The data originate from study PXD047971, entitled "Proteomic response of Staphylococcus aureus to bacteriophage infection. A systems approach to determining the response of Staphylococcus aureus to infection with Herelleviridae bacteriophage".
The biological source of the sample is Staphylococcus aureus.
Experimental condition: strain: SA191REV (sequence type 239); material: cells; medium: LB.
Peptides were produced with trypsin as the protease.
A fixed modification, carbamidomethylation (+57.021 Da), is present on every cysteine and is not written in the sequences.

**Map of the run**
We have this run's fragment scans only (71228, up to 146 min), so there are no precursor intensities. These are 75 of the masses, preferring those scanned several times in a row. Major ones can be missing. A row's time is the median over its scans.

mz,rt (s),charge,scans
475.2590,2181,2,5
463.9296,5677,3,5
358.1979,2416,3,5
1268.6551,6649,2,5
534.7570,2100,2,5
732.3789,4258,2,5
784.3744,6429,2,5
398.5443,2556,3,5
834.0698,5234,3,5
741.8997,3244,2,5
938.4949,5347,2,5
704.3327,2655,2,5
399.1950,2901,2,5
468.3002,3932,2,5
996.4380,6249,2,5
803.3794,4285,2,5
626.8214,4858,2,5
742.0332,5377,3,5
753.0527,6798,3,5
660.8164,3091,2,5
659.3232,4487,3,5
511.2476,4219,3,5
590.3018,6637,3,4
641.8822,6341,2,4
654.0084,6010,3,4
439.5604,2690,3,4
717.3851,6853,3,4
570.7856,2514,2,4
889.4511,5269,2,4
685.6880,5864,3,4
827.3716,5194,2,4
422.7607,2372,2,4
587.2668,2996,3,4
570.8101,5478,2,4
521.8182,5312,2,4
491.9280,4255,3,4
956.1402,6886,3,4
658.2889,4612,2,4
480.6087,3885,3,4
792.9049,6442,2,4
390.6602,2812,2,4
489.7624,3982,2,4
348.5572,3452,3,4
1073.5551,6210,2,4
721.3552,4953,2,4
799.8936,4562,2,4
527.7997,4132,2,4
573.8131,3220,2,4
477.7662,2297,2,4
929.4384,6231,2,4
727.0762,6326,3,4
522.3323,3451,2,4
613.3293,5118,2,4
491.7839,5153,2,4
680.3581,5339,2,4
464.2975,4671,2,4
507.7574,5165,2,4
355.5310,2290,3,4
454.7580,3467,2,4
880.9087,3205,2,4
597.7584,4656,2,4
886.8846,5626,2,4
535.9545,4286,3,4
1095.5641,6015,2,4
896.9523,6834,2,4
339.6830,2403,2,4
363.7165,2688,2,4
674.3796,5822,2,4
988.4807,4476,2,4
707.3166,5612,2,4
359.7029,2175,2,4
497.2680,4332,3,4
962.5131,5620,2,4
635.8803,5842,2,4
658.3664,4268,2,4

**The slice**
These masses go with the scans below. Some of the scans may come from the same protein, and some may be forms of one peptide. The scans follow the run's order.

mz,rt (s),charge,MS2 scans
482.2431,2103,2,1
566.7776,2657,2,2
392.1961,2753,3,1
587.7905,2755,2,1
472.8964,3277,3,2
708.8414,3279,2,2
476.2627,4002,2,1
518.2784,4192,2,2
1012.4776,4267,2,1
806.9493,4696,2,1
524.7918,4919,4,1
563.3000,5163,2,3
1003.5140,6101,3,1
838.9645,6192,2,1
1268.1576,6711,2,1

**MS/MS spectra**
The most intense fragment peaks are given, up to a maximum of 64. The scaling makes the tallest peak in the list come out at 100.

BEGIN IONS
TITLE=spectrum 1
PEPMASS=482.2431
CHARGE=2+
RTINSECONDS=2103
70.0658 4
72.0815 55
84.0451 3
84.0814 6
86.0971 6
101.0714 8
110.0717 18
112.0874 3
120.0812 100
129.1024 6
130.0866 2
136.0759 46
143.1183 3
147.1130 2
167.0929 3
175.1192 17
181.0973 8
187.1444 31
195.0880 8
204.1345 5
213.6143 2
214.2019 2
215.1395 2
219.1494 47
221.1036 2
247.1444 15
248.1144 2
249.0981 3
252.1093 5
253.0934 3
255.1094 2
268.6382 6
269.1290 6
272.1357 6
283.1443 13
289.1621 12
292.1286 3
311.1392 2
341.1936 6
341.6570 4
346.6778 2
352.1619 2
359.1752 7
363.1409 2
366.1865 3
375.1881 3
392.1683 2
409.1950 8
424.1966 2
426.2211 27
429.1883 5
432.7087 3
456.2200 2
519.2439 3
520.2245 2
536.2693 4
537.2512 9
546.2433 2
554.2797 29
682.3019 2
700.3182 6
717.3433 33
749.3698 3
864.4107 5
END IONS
Leading candidate: VFYQHNR (99%)
Source protein: DNA-directed RNA polymerase subunit epsilon (rpoY, Q931U1)
Ions assigned: V immonium (72.08), Q-NH3 immonium (84.05), Q immonium (101.07), H immonium (110.07), R-NH3 immonium (112.09), F immonium (120.08), Y immonium (136.08), y1 (175.12), a2 (219.15), b2 (247.14), int(HN) (252.11), y4-NH3^2 (269.13), y2-NH3 (272.14), int(FY-CO) (283.14), y2 (289.16), int(YQ) (292.13), int(FY) (311.14), y5^2 (359.18), y3-NH3 (409.20), y6-NH3^2 (424.20), y3 (426.22), int(YQH) (429.19), y6^2 (432.71), y4-H2O (536.27), y4-NH3 (537.25), y4 (554.28), y5-NH3 (700.32), y5 (717.34), y6 (864.41)

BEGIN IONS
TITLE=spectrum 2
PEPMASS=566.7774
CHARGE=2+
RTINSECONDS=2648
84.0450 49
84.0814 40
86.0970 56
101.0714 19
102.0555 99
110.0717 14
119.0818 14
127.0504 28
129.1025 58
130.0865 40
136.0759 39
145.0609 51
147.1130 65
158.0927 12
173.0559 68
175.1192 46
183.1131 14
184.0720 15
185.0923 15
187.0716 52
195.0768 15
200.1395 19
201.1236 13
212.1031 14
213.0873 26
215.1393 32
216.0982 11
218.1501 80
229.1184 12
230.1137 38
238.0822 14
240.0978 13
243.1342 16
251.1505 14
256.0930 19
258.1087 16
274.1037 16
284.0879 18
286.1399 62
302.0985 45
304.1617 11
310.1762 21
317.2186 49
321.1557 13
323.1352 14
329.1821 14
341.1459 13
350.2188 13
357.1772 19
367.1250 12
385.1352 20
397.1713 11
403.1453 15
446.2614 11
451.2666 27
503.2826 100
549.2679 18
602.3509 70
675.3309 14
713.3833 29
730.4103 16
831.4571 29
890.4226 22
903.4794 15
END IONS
Leading candidate: LESQLEEER (90%)
Source protein: Replication-associated protein (SAP090A_009, D2JF78)
Ions assigned: E-H2O immonium (84.05), L/I immonium (86.10), Q immonium (101.07), E immonium (102.06), y1-NH3 (158.09), y1 (175.12), a2 (215.14), b2 (243.13), y2 (304.16), y5 (675.33), y7 (890.42)

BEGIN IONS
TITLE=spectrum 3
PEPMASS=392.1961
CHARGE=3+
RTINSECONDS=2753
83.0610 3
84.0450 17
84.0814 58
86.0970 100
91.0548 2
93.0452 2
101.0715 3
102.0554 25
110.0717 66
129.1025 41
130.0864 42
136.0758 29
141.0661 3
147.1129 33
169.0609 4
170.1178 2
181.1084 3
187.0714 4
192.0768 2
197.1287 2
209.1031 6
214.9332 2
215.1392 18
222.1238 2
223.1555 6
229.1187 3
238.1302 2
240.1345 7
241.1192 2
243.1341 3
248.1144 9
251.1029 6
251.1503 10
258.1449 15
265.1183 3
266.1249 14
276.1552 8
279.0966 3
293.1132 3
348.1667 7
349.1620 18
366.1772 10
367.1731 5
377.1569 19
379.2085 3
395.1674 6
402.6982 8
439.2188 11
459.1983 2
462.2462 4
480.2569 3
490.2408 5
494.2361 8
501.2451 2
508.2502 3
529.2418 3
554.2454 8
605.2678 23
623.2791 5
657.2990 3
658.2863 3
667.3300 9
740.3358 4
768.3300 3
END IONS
Leading candidate: LEGAHLDYEK (99%)
Source protein: DNA-directed RNA polymerase subunit epsilon (rpoY, Q931U1)
Ions assigned: E-H2O immonium (84.05), K-NH3 immonium (84.08), L/I immonium (86.10), E immonium (102.06), H immonium (110.07), y1-H2O (129.10), y1-NH3 (130.09), Y immonium (136.08), y1 (147.11), int(EG-H2O) (169.06), int(AH-CO) (181.11), int(EG) (187.07), int(AH) (209.10), a2 (215.14), int(HL-CO) (223.16), int(LD) (229.12), b2 (243.13), int(DY-CO) (251.10), int(HL) (251.15), y2-H2O (258.14), int(YE-CO) (265.12), int(GAH) (266.12), y2 (276.16), int(DY) (279.10), int(YE) (293.11), int(HLD) (366.18), int(GAHL) (379.21), int(EGAH) (395.17), y6^2 (402.70), y3 (439.22), a5 (480.26), b5-H2O (490.24), b5 (508.25), int(HLDY) (529.24), y4 (554.25), y5 (667.33)

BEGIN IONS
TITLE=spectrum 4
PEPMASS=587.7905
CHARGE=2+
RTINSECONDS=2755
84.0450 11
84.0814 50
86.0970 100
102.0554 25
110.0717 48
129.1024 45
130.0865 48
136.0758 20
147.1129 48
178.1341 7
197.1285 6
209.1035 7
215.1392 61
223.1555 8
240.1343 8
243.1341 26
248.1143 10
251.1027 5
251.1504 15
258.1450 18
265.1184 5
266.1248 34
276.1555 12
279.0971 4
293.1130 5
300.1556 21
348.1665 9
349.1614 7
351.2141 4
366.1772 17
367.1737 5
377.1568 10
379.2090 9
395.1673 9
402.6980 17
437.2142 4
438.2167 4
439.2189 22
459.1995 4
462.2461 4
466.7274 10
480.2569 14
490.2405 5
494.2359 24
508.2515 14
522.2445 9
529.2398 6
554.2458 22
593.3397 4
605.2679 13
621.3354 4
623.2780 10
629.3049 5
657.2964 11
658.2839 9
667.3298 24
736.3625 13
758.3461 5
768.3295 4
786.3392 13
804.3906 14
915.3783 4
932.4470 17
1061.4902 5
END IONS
Same neutral mass as scan 3, in a different charge state and at about the same time. Recurring here: that scan's b2, b5, y1, y2, y3, y4, y5 and y6^2.
Leading candidate: LEGAHLDYEK (99%)
Source protein: DNA-directed RNA polymerase subunit epsilon (rpoY, Q931U1)
Ions assigned: E-H2O immonium (84.05), K-NH3 immonium (84.08), L/I immonium (86.10), E immonium (102.06), H immonium (110.07), y1-H2O (129.10), y1-NH3 (130.09), Y immonium (136.08), y1 (147.11), int(AH) (209.10), a2 (215.14), int(HL-CO) (223.16), b2 (243.13), int(DY-CO) (251.10), int(HL) (251.15), y2-H2O (258.15), int(YE-CO) (265.12), int(GAH) (266.12), y2 (276.16), int(DY) (279.10), int(YE) (293.11), b3 (300.16), int(HLD) (366.18), int(GAHL) (379.21), int(EGAH) (395.17), y6^2 (402.70), int(AHLD) (437.21), y7^2 (438.22), y3 (439.22), y8^2 (466.73), a5 (480.26), b5-H2O (490.24), b5 (508.25), y9-H2O^2 (522.24), int(HLDY) (529.24), y4 (554.25), a6 (593.34), b6 (621.34), y5 (667.33), b7 (736.36), y6 (804.39), y8 (932.45), y9 (1061.49)

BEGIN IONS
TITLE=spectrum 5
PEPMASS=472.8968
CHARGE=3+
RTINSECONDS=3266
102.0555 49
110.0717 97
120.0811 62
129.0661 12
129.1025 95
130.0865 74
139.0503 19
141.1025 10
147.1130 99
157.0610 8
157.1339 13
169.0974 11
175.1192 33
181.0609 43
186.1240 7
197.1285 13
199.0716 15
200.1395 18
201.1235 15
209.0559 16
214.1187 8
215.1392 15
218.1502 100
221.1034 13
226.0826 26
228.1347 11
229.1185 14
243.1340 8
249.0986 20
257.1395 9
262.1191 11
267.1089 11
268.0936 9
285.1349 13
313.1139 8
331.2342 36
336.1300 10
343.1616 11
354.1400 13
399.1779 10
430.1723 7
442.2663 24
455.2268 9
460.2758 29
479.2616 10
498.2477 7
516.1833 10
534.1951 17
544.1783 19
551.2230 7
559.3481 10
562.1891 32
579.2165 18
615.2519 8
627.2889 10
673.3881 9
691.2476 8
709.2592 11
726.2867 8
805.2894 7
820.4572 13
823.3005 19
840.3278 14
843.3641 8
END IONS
Leading candidate: ENSEHFNVEIAK (99%)
Source protein: DNA-directed RNA polymerase subunit epsilon (rpoY, Q931U1)
Ions assigned: a1 (102.06), H immonium (110.07), F immonium (120.08), y1-H2O (129.10), y1-NH3 (130.09), y1 (147.11), int(NV-CO) (186.12), y2-H2O (200.14), y2-NH3 (201.12), int(NV) (214.12), int(EI-CO) (215.14), y2 (218.15), b2-H2O (226.08), int(VE) (229.12), int(EI) (243.13), int(EH-H2O) (249.10), int(HF-CO) (257.14), int(FN) (262.12), int(EH) (267.11), int(HF) (285.13), b3-H2O (313.11), y3 (331.23), int(SEH-H2O) (336.13), int(NVE) (343.16), int(SEH) (354.14), int(HFN) (399.18), y4-H2O (442.27), y4 (460.28), y8^2 (479.26), int(HFNV) (498.25), y5 (559.35), b5-H2O (579.22), y6 (673.39), b6-H2O (726.29), y7 (820.46), b7-H2O (840.33)

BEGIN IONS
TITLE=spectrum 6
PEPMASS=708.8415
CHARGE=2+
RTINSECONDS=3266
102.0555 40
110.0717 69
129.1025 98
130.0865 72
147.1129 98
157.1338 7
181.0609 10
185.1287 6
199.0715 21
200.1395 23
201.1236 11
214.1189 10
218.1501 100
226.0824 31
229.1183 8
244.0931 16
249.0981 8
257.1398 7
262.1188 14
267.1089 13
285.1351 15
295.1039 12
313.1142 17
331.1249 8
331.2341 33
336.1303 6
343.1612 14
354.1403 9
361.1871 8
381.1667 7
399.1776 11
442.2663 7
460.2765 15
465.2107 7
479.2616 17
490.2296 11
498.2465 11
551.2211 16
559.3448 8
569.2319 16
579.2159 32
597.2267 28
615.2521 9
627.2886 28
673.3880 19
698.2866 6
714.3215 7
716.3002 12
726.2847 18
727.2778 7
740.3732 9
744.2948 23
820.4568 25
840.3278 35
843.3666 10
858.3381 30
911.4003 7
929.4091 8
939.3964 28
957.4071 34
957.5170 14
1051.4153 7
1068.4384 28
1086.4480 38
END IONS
The same neutral mass as scan 5, in a different charge state and at about the same time. Shared peaks include scan 5's y1, y2, y3, y4, y5, y6, y7 and y8^2.
Leading candidate: ENSEHFNVEIAK (99%)
Source protein: DNA-directed RNA polymerase subunit epsilon (rpoY, Q931U1)
Ions assigned: a1 (102.06), H immonium (110.07), y1-H2O (129.10), y1-NH3 (130.09), y1 (147.11), int(IA-CO) (157.13), int(IA) (185.13), y2-H2O (200.14), y2-NH3 (201.12), int(NV) (214.12), y2 (218.15), b2-H2O (226.08), int(VE) (229.12), b2 (244.09), int(EH-H2O) (249.10), int(HF-CO) (257.14), int(FN) (262.12), int(EH) (267.11), int(HF) (285.14), b3-H2O (313.11), b3 (331.12), y3 (331.23), int(SEH-H2O) (336.13), int(NVE) (343.16), int(SEH) (354.14), int(FNV) (361.19), int(HFN) (399.18), y4-H2O (442.27), y4 (460.28), y8^2 (479.26), int(FNVE) (490.23), int(HFNV) (498.25), y5 (559.34), a5 (569.23), b5-H2O (579.22), b5 (597.23), y6 (673.39), a6 (716.30), b6-H2O (726.28), b6 (744.29), y7 (820.46), b7-H2O (840.33), b7 (858.34), a8 (929.41), b8-H2O (939.40), b8 (957.41), y8 (957.52), b9-H2O (1068.44), b9 (1086.45)

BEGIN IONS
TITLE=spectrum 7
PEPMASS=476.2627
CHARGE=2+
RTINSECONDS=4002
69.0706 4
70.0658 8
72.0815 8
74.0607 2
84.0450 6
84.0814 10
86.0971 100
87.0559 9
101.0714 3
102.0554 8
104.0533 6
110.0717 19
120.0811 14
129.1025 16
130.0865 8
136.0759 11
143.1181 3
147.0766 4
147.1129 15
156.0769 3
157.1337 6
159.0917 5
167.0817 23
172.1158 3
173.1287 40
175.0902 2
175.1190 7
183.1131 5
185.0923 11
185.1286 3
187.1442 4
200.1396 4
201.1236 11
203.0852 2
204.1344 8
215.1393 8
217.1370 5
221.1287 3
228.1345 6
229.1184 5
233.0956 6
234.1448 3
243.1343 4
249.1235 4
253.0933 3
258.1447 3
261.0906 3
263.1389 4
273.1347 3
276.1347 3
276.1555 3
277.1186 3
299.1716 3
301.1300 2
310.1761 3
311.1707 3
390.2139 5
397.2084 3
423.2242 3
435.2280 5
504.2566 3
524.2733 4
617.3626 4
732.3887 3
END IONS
Leading candidate: SLNITFEK (98%)
Source protein: a variant or close relative of Replication-associated protein (SAP090A_009, D2JF78)
Ions assigned: T immonium (74.06), E-H2O immonium (84.05), K-NH3 immonium (84.08), L/I immonium (86.10), N immonium (87.06), E immonium (102.06), F immonium (120.08), y1-H2O (129.10), y1-NH3 (130.09), y1 (147.11), a2 (173.13), b2-H2O (183.11), int(IT-CO) (187.14), int(LN-CO) (200.14), b2 (201.12), int(IT) (215.14), int(TF-CO) (221.13), int(LN) (228.13), int(TF) (249.12), y2-H2O (258.14), y2 (276.16), int(FE) (277.12), y5-H2O^2 (310.18), y3 (423.22), y4 (524.27)

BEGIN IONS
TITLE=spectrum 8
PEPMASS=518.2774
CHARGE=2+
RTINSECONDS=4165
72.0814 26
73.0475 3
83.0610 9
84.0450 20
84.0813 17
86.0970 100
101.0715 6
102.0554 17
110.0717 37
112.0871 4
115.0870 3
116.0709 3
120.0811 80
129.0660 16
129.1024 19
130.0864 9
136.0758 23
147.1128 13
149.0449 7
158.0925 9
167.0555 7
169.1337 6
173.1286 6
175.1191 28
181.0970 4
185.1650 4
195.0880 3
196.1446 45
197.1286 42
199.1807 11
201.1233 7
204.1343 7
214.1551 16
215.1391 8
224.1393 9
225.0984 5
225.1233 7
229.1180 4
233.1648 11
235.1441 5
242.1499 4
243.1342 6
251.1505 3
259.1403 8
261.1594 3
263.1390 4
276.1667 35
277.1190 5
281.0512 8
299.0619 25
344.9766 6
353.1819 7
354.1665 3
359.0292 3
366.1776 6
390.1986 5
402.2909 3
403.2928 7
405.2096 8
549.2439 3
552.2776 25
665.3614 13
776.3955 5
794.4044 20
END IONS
Leading candidate: QIEIFETR (99%)
Source protein: Replication-associated protein (SAP090A_009, D2JF78)
Ions assigned: E-H2O immonium (84.05), L/I immonium (86.10), a1 (101.07), E immonium (102.06), R-NH3 immonium (112.09), F immonium (120.08), y1-NH3 (158.09), y1 (175.12), a2 (214.16), int(IE-CO) (215.14), b2-H2O (224.14), b2-NH3 (225.12), int(IF-CO) (233.16), b2 (242.15), int(IE) (243.13), y2-NH3 (259.14), int(IF) (261.16), y2 (276.17), int(FE) (277.12), b3-H2O (353.18), b3-NH3 (354.17), y3 (405.21), y4 (552.28), y5 (665.36), y6-H2O (776.40), y6 (794.40)

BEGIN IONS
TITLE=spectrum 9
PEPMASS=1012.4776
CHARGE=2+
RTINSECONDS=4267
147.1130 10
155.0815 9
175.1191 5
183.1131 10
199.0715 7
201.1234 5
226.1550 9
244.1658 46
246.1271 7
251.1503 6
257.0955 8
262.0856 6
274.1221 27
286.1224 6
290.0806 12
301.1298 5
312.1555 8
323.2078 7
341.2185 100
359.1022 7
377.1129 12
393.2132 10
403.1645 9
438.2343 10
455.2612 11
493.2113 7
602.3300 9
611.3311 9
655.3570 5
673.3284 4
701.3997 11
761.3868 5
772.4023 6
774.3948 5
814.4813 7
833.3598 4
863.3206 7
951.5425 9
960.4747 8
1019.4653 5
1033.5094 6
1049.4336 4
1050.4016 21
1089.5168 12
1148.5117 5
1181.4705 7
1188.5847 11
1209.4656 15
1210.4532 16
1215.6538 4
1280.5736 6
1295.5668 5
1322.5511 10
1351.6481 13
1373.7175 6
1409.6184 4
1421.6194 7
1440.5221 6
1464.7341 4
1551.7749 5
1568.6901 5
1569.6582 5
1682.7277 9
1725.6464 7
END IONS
Leading candidate: ICESCGTTYHLVFNPPK via the M+1 peak (90%)
Source protein: Adenylate kinase (adk, P65201)
Ions assigned: y1 (147.11), y2-H2O (226.16), y2 (244.17), a2 (246.13), int(HL) (251.15), int(CE-CO) (262.09), b2 (274.12), int(CE) (290.08), int(YH) (301.13), y3-H2O (323.21), y3 (341.22), int(CES-H2O) (359.10), int(CES) (377.11), b3 (403.16), y4-NH3 (438.23), y4 (455.26), y5 (602.33), y6 (701.40), y7 (814.48), b14-NH3^2 (833.36), y8 (951.54), a10 (1181.47), b10 (1209.47), y10 (1215.65), b11 (1322.55), y12 (1373.72), b12 (1421.62), b13 (1568.69), b14 (1682.73)

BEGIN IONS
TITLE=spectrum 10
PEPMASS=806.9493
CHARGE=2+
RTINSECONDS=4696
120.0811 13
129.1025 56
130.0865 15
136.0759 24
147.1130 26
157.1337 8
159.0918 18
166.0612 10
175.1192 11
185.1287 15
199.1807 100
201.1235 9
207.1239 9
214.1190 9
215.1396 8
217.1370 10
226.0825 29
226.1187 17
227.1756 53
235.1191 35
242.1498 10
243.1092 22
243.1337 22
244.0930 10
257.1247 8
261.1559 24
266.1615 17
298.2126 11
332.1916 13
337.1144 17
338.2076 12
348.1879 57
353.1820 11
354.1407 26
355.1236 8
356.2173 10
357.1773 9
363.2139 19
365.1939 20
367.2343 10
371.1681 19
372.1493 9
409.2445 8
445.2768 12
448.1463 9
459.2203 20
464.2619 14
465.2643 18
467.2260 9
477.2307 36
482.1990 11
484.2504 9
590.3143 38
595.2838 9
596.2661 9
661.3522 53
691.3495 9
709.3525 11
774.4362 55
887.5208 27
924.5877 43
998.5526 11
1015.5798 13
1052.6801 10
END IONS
Leading candidate: LLENQQILALESNK (99%)
Source protein: Replication-associated protein (SAP090A_009, D2JF78)
Ions assigned: y1-H2O (129.10), y1-NH3 (130.09), y1 (147.11), int(LA-CO) (157.13), int(LA) (185.13), a2 (199.18), int(LE-CO) (215.14), int(EN-H2O) (226.08), b2 (227.18), int(QI) (242.15), int(NQ) (243.11), int(LE) (243.13), int(EN) (244.09), int(QQ) (257.12), y2 (261.16), int(ILA) (298.21), b3-H2O (338.21), y3 (348.19), int(ENQ-H2O) (354.14), b3 (356.22), int(LEN) (357.18), int(NQQ) (371.17), int(ENQ) (372.15), y4-H2O (459.22), y4 (477.23), int(NQQI) (484.25), y5 (590.31), y6 (661.35), b6-NH3 (709.35), y7 (774.44), y8 (887.52), y9-NH3 (998.55), y9 (1015.58)

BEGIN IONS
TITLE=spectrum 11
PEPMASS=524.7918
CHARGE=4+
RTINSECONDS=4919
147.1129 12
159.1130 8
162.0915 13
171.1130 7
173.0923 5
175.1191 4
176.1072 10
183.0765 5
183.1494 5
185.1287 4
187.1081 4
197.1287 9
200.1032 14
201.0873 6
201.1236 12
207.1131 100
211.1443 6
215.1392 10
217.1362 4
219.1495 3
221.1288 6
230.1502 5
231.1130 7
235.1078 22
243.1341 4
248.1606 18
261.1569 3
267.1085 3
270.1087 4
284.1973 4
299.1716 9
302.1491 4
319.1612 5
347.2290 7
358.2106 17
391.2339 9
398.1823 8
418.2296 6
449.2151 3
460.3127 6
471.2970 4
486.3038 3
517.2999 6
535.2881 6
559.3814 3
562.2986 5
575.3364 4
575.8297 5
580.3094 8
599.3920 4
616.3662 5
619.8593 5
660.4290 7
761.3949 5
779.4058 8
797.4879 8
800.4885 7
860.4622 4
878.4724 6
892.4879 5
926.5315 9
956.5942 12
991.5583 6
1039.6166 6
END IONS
Leading candidate: ELAESVLPYHPLFIKPNK via the M+1 peak (65%)
Source protein: Tagatose-6-phosphate kinase (pfkB, A0A641A6K2), if the peptide is right
Ions assigned: y1 (147.11), a2 (215.14), b2 (243.13), y2 (261.16), y3 (358.21), y4 (486.30), y5 (599.39), y8 (956.59)

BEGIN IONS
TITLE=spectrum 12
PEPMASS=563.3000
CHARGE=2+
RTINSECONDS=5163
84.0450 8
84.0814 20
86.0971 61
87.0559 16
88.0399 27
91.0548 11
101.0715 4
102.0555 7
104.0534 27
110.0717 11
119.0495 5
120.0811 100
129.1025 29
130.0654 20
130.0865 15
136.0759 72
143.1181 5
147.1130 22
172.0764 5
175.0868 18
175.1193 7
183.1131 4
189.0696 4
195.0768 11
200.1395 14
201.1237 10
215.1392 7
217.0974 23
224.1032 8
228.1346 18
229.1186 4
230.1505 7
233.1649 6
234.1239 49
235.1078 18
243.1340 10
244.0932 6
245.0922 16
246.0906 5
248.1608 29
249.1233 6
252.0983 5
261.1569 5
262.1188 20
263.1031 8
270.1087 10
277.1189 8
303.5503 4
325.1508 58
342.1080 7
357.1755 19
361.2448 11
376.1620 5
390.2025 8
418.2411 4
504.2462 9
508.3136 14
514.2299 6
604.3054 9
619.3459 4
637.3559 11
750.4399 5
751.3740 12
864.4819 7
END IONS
Leading candidate: NFNIEFITK (99%)
Source protein: DNA-directed RNA polymerase subunit epsilon (rpoY, Q931U1)
Ions assigned: E-H2O immonium (84.05), K-NH3 immonium (84.08), L/I immonium (86.10), a1 (87.06), E immonium (102.06), F immonium (120.08), y1-H2O (129.10), y1-NH3 (130.09), y1 (147.11), y2-H2O (230.15), a2 (234.12), b2-NH3 (245.09), y2 (248.16), b2 (262.12), int(NIE) (357.18), y3 (361.24), b3 (376.16), int(IEF) (390.20), int(FNIE) (504.25), y4 (508.31), y5-H2O (619.35), y5 (637.36), y6 (750.44), y7 (864.48)

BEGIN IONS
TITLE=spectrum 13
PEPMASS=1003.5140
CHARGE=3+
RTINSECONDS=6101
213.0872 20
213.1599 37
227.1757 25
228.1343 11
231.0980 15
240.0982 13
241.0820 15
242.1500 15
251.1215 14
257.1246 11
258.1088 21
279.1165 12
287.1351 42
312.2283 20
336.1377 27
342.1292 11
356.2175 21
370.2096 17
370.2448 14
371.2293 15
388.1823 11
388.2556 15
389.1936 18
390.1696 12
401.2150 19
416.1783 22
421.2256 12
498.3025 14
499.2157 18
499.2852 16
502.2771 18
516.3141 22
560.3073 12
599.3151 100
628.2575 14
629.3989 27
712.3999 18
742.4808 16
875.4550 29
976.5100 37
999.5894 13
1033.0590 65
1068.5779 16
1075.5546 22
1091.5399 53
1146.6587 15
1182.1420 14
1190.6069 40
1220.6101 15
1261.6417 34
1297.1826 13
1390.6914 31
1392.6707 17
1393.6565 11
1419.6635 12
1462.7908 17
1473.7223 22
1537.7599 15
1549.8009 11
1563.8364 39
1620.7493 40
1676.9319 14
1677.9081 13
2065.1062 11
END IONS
Leading candidate: TGQETEINAPGPHITSTQFEQLLQQIK (99%)
Source protein: Tagatose-6-phosphate kinase (pfkB, A0A641A6K2)
Ions assigned: b3 (287.14), int(LQQ) (370.21), y3-H2O (370.24), y3-NH3 (371.23), a4 (388.18), y3 (388.26), int(PGPH) (389.19), b4 (416.18), y4-H2O (498.30), b5-H2O (499.22), y4-NH3 (499.29), int(PGPHI) (502.28), y4 (516.31), b6-H2O (628.26), y5 (629.40), y6 (742.48), y8 (999.59), y18^2 (1033.06), y19^2 (1068.58), y9 (1146.66), y21^2 (1182.14), y23^2 (1297.18), y12 (1462.79), y13 (1563.84), y14 (1676.93), y18 (2065.11)
Looks chimeric with: ILELM[Oxidation]EAVDTYIPTPER (2+), giving b2 (227.18), b3 (356.22), y3 (401.22), y5 (599.32), y6 (712.40), y8 (976.51), y9 (1091.54), y10 (1190.61), y11 (1261.64), y12 (1390.69)

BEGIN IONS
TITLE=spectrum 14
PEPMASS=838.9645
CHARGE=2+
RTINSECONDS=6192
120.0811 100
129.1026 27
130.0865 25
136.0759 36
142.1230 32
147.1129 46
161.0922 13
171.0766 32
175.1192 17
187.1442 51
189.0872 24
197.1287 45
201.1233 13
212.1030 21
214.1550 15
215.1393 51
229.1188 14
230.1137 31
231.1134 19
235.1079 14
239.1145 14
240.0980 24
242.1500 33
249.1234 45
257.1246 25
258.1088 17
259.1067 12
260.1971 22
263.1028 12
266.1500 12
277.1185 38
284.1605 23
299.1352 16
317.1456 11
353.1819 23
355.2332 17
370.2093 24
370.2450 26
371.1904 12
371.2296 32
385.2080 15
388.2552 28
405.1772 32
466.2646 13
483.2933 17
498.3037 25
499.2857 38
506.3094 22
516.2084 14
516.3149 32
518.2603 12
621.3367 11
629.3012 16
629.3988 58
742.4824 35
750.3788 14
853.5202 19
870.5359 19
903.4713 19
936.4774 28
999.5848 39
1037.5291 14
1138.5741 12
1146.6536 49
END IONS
Against scan 13, this peptide measures about 1331.61 Da lighter. Recurring here: scan 13's y3, y4, y5, y6, y8 and y9.
Leading candidate: ITSTQFEQLLQQIK (99%)
Source protein: Tagatose-6-phosphate kinase (pfkB, A0A641A6K2)
Ions assigned: F immonium (120.08), y1-H2O (129.10), y1-NH3 (130.09), y1 (147.11), int(TS-CO) (161.09), int(TS-H2O) (171.08), a2 (187.14), int(TS) (189.09), b2-H2O (197.13), int(TQ-H2O) (212.10), int(QL-CO) (214.16), b2 (215.14), int(TQ) (230.11), int(EQ-H2O) (240.10), int(QL) (242.15), int(FE-CO) (249.12), int(QQ) (257.12), int(EQ) (258.11), int(FE-H2O) (259.11), y2 (260.20), int(FE) (277.12), b3-H2O (284.16), int(STQ-H2O) (299.14), int(STQ) (317.15), int(EQL-H2O) (353.18), int(QLL) (355.23), int(LQQ) (370.21), y3-H2O (370.25), int(EQL) (371.19), y3-NH3 (371.23), b4-H2O (385.21), y3 (388.26), int(QFE) (405.18), int(QLLQ) (483.29), y4-H2O (498.30), y4-NH3 (499.29), y4 (516.31), int(FEQL) (518.26), y5 (629.40), y6 (742.48), y7-NH3 (853.52), y7 (870.54), y8 (999.58), y9 (1146.65)

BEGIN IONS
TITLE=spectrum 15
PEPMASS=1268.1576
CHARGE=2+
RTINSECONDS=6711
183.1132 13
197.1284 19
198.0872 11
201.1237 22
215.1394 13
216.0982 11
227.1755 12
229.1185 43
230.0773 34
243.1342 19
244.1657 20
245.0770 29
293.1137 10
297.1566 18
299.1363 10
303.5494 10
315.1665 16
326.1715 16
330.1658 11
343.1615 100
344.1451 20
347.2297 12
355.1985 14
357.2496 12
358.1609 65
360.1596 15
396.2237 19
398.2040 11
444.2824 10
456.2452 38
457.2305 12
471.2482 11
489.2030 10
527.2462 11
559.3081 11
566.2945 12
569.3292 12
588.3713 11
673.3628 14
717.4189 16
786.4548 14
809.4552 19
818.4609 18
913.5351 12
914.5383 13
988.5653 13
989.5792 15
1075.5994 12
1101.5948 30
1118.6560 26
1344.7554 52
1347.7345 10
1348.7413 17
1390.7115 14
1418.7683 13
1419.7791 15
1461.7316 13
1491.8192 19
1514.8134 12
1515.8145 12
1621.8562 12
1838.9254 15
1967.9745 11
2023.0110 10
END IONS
Leading candidate: VVNTVGSGDSTVAGMVAGIASGLTIEK via the M+2 peak (45%) or VVN[Deamidated]TVGSGDSTVAGMVAGIASGLTIEK via the M+1 peak (10%)
Deamidation and a 13C precursor both add about 1 Da.
Source protein: Tagatose-6-phosphate kinase (pfkB, A0A641A6K2), if the peptide is right
Ions assigned (best match): b4-H2O (396.22), y17^2 (809.46), y8 (818.46), y9-H2O (913.54), y9-H2O+i (914.54), y10 (988.57)

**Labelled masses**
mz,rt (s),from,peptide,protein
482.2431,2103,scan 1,VFYQHNR,rpoY
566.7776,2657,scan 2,LESQLEEER,Replication-associated protein (D2JF78)
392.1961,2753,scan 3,LEGAHLDYEK,rpoY
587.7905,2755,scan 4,LEGAHLDYEK,rpoY
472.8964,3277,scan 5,ENSEHFNVEIAK,rpoY
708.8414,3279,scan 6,ENSEHFNVEIAK,rpoY
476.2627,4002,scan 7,SLNITFEK,a variant or close relative of Replication-associated protein (D2JF78)
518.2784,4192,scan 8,QIEIFETR,Replication-associated protein (D2JF78)
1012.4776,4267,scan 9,ICESCGTTYHLVFNPPK via the M+1 peak,adk
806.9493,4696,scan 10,LLENQQILALESNK,Replication-associated protein (D2JF78)
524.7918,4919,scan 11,ELAESVLPYHPLFIKPNK via the M+1 peak (uncertain),"pfkB, if the peptide is right"
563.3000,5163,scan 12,NFNIEFITK,rpoY
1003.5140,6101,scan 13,TGQETEINAPGPHITSTQFEQLLQQIK,pfkB
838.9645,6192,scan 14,ITSTQFEQLLQQIK,pfkB
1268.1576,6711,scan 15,VVNTVGSGDSTVAGMVAGIASGLTIEK via the M+2 peak (only a guess),"pfkB, if the peptide is right"

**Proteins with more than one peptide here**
- Scans 1, 3, 4, 5, 6 and 12: 4 peptides of DNA-directed RNA polymerase subunit epsilon (rpoY, Q931U1). These scans cover residues 6-12 and 42-72 of its 72 residues.
- Scans 2, 7, 8 and 10: 4 peptides of Replication-associated protein (SAP090A_009, D2JF78) or of its close relatives.
- Scans 13 and 14: 2 peptides of Tagatose-6-phosphate kinase (pfkB, A0A641A6K2). These scans cover residues 95-121 of its 306 residues. Scans 11 and 15 may belong here too.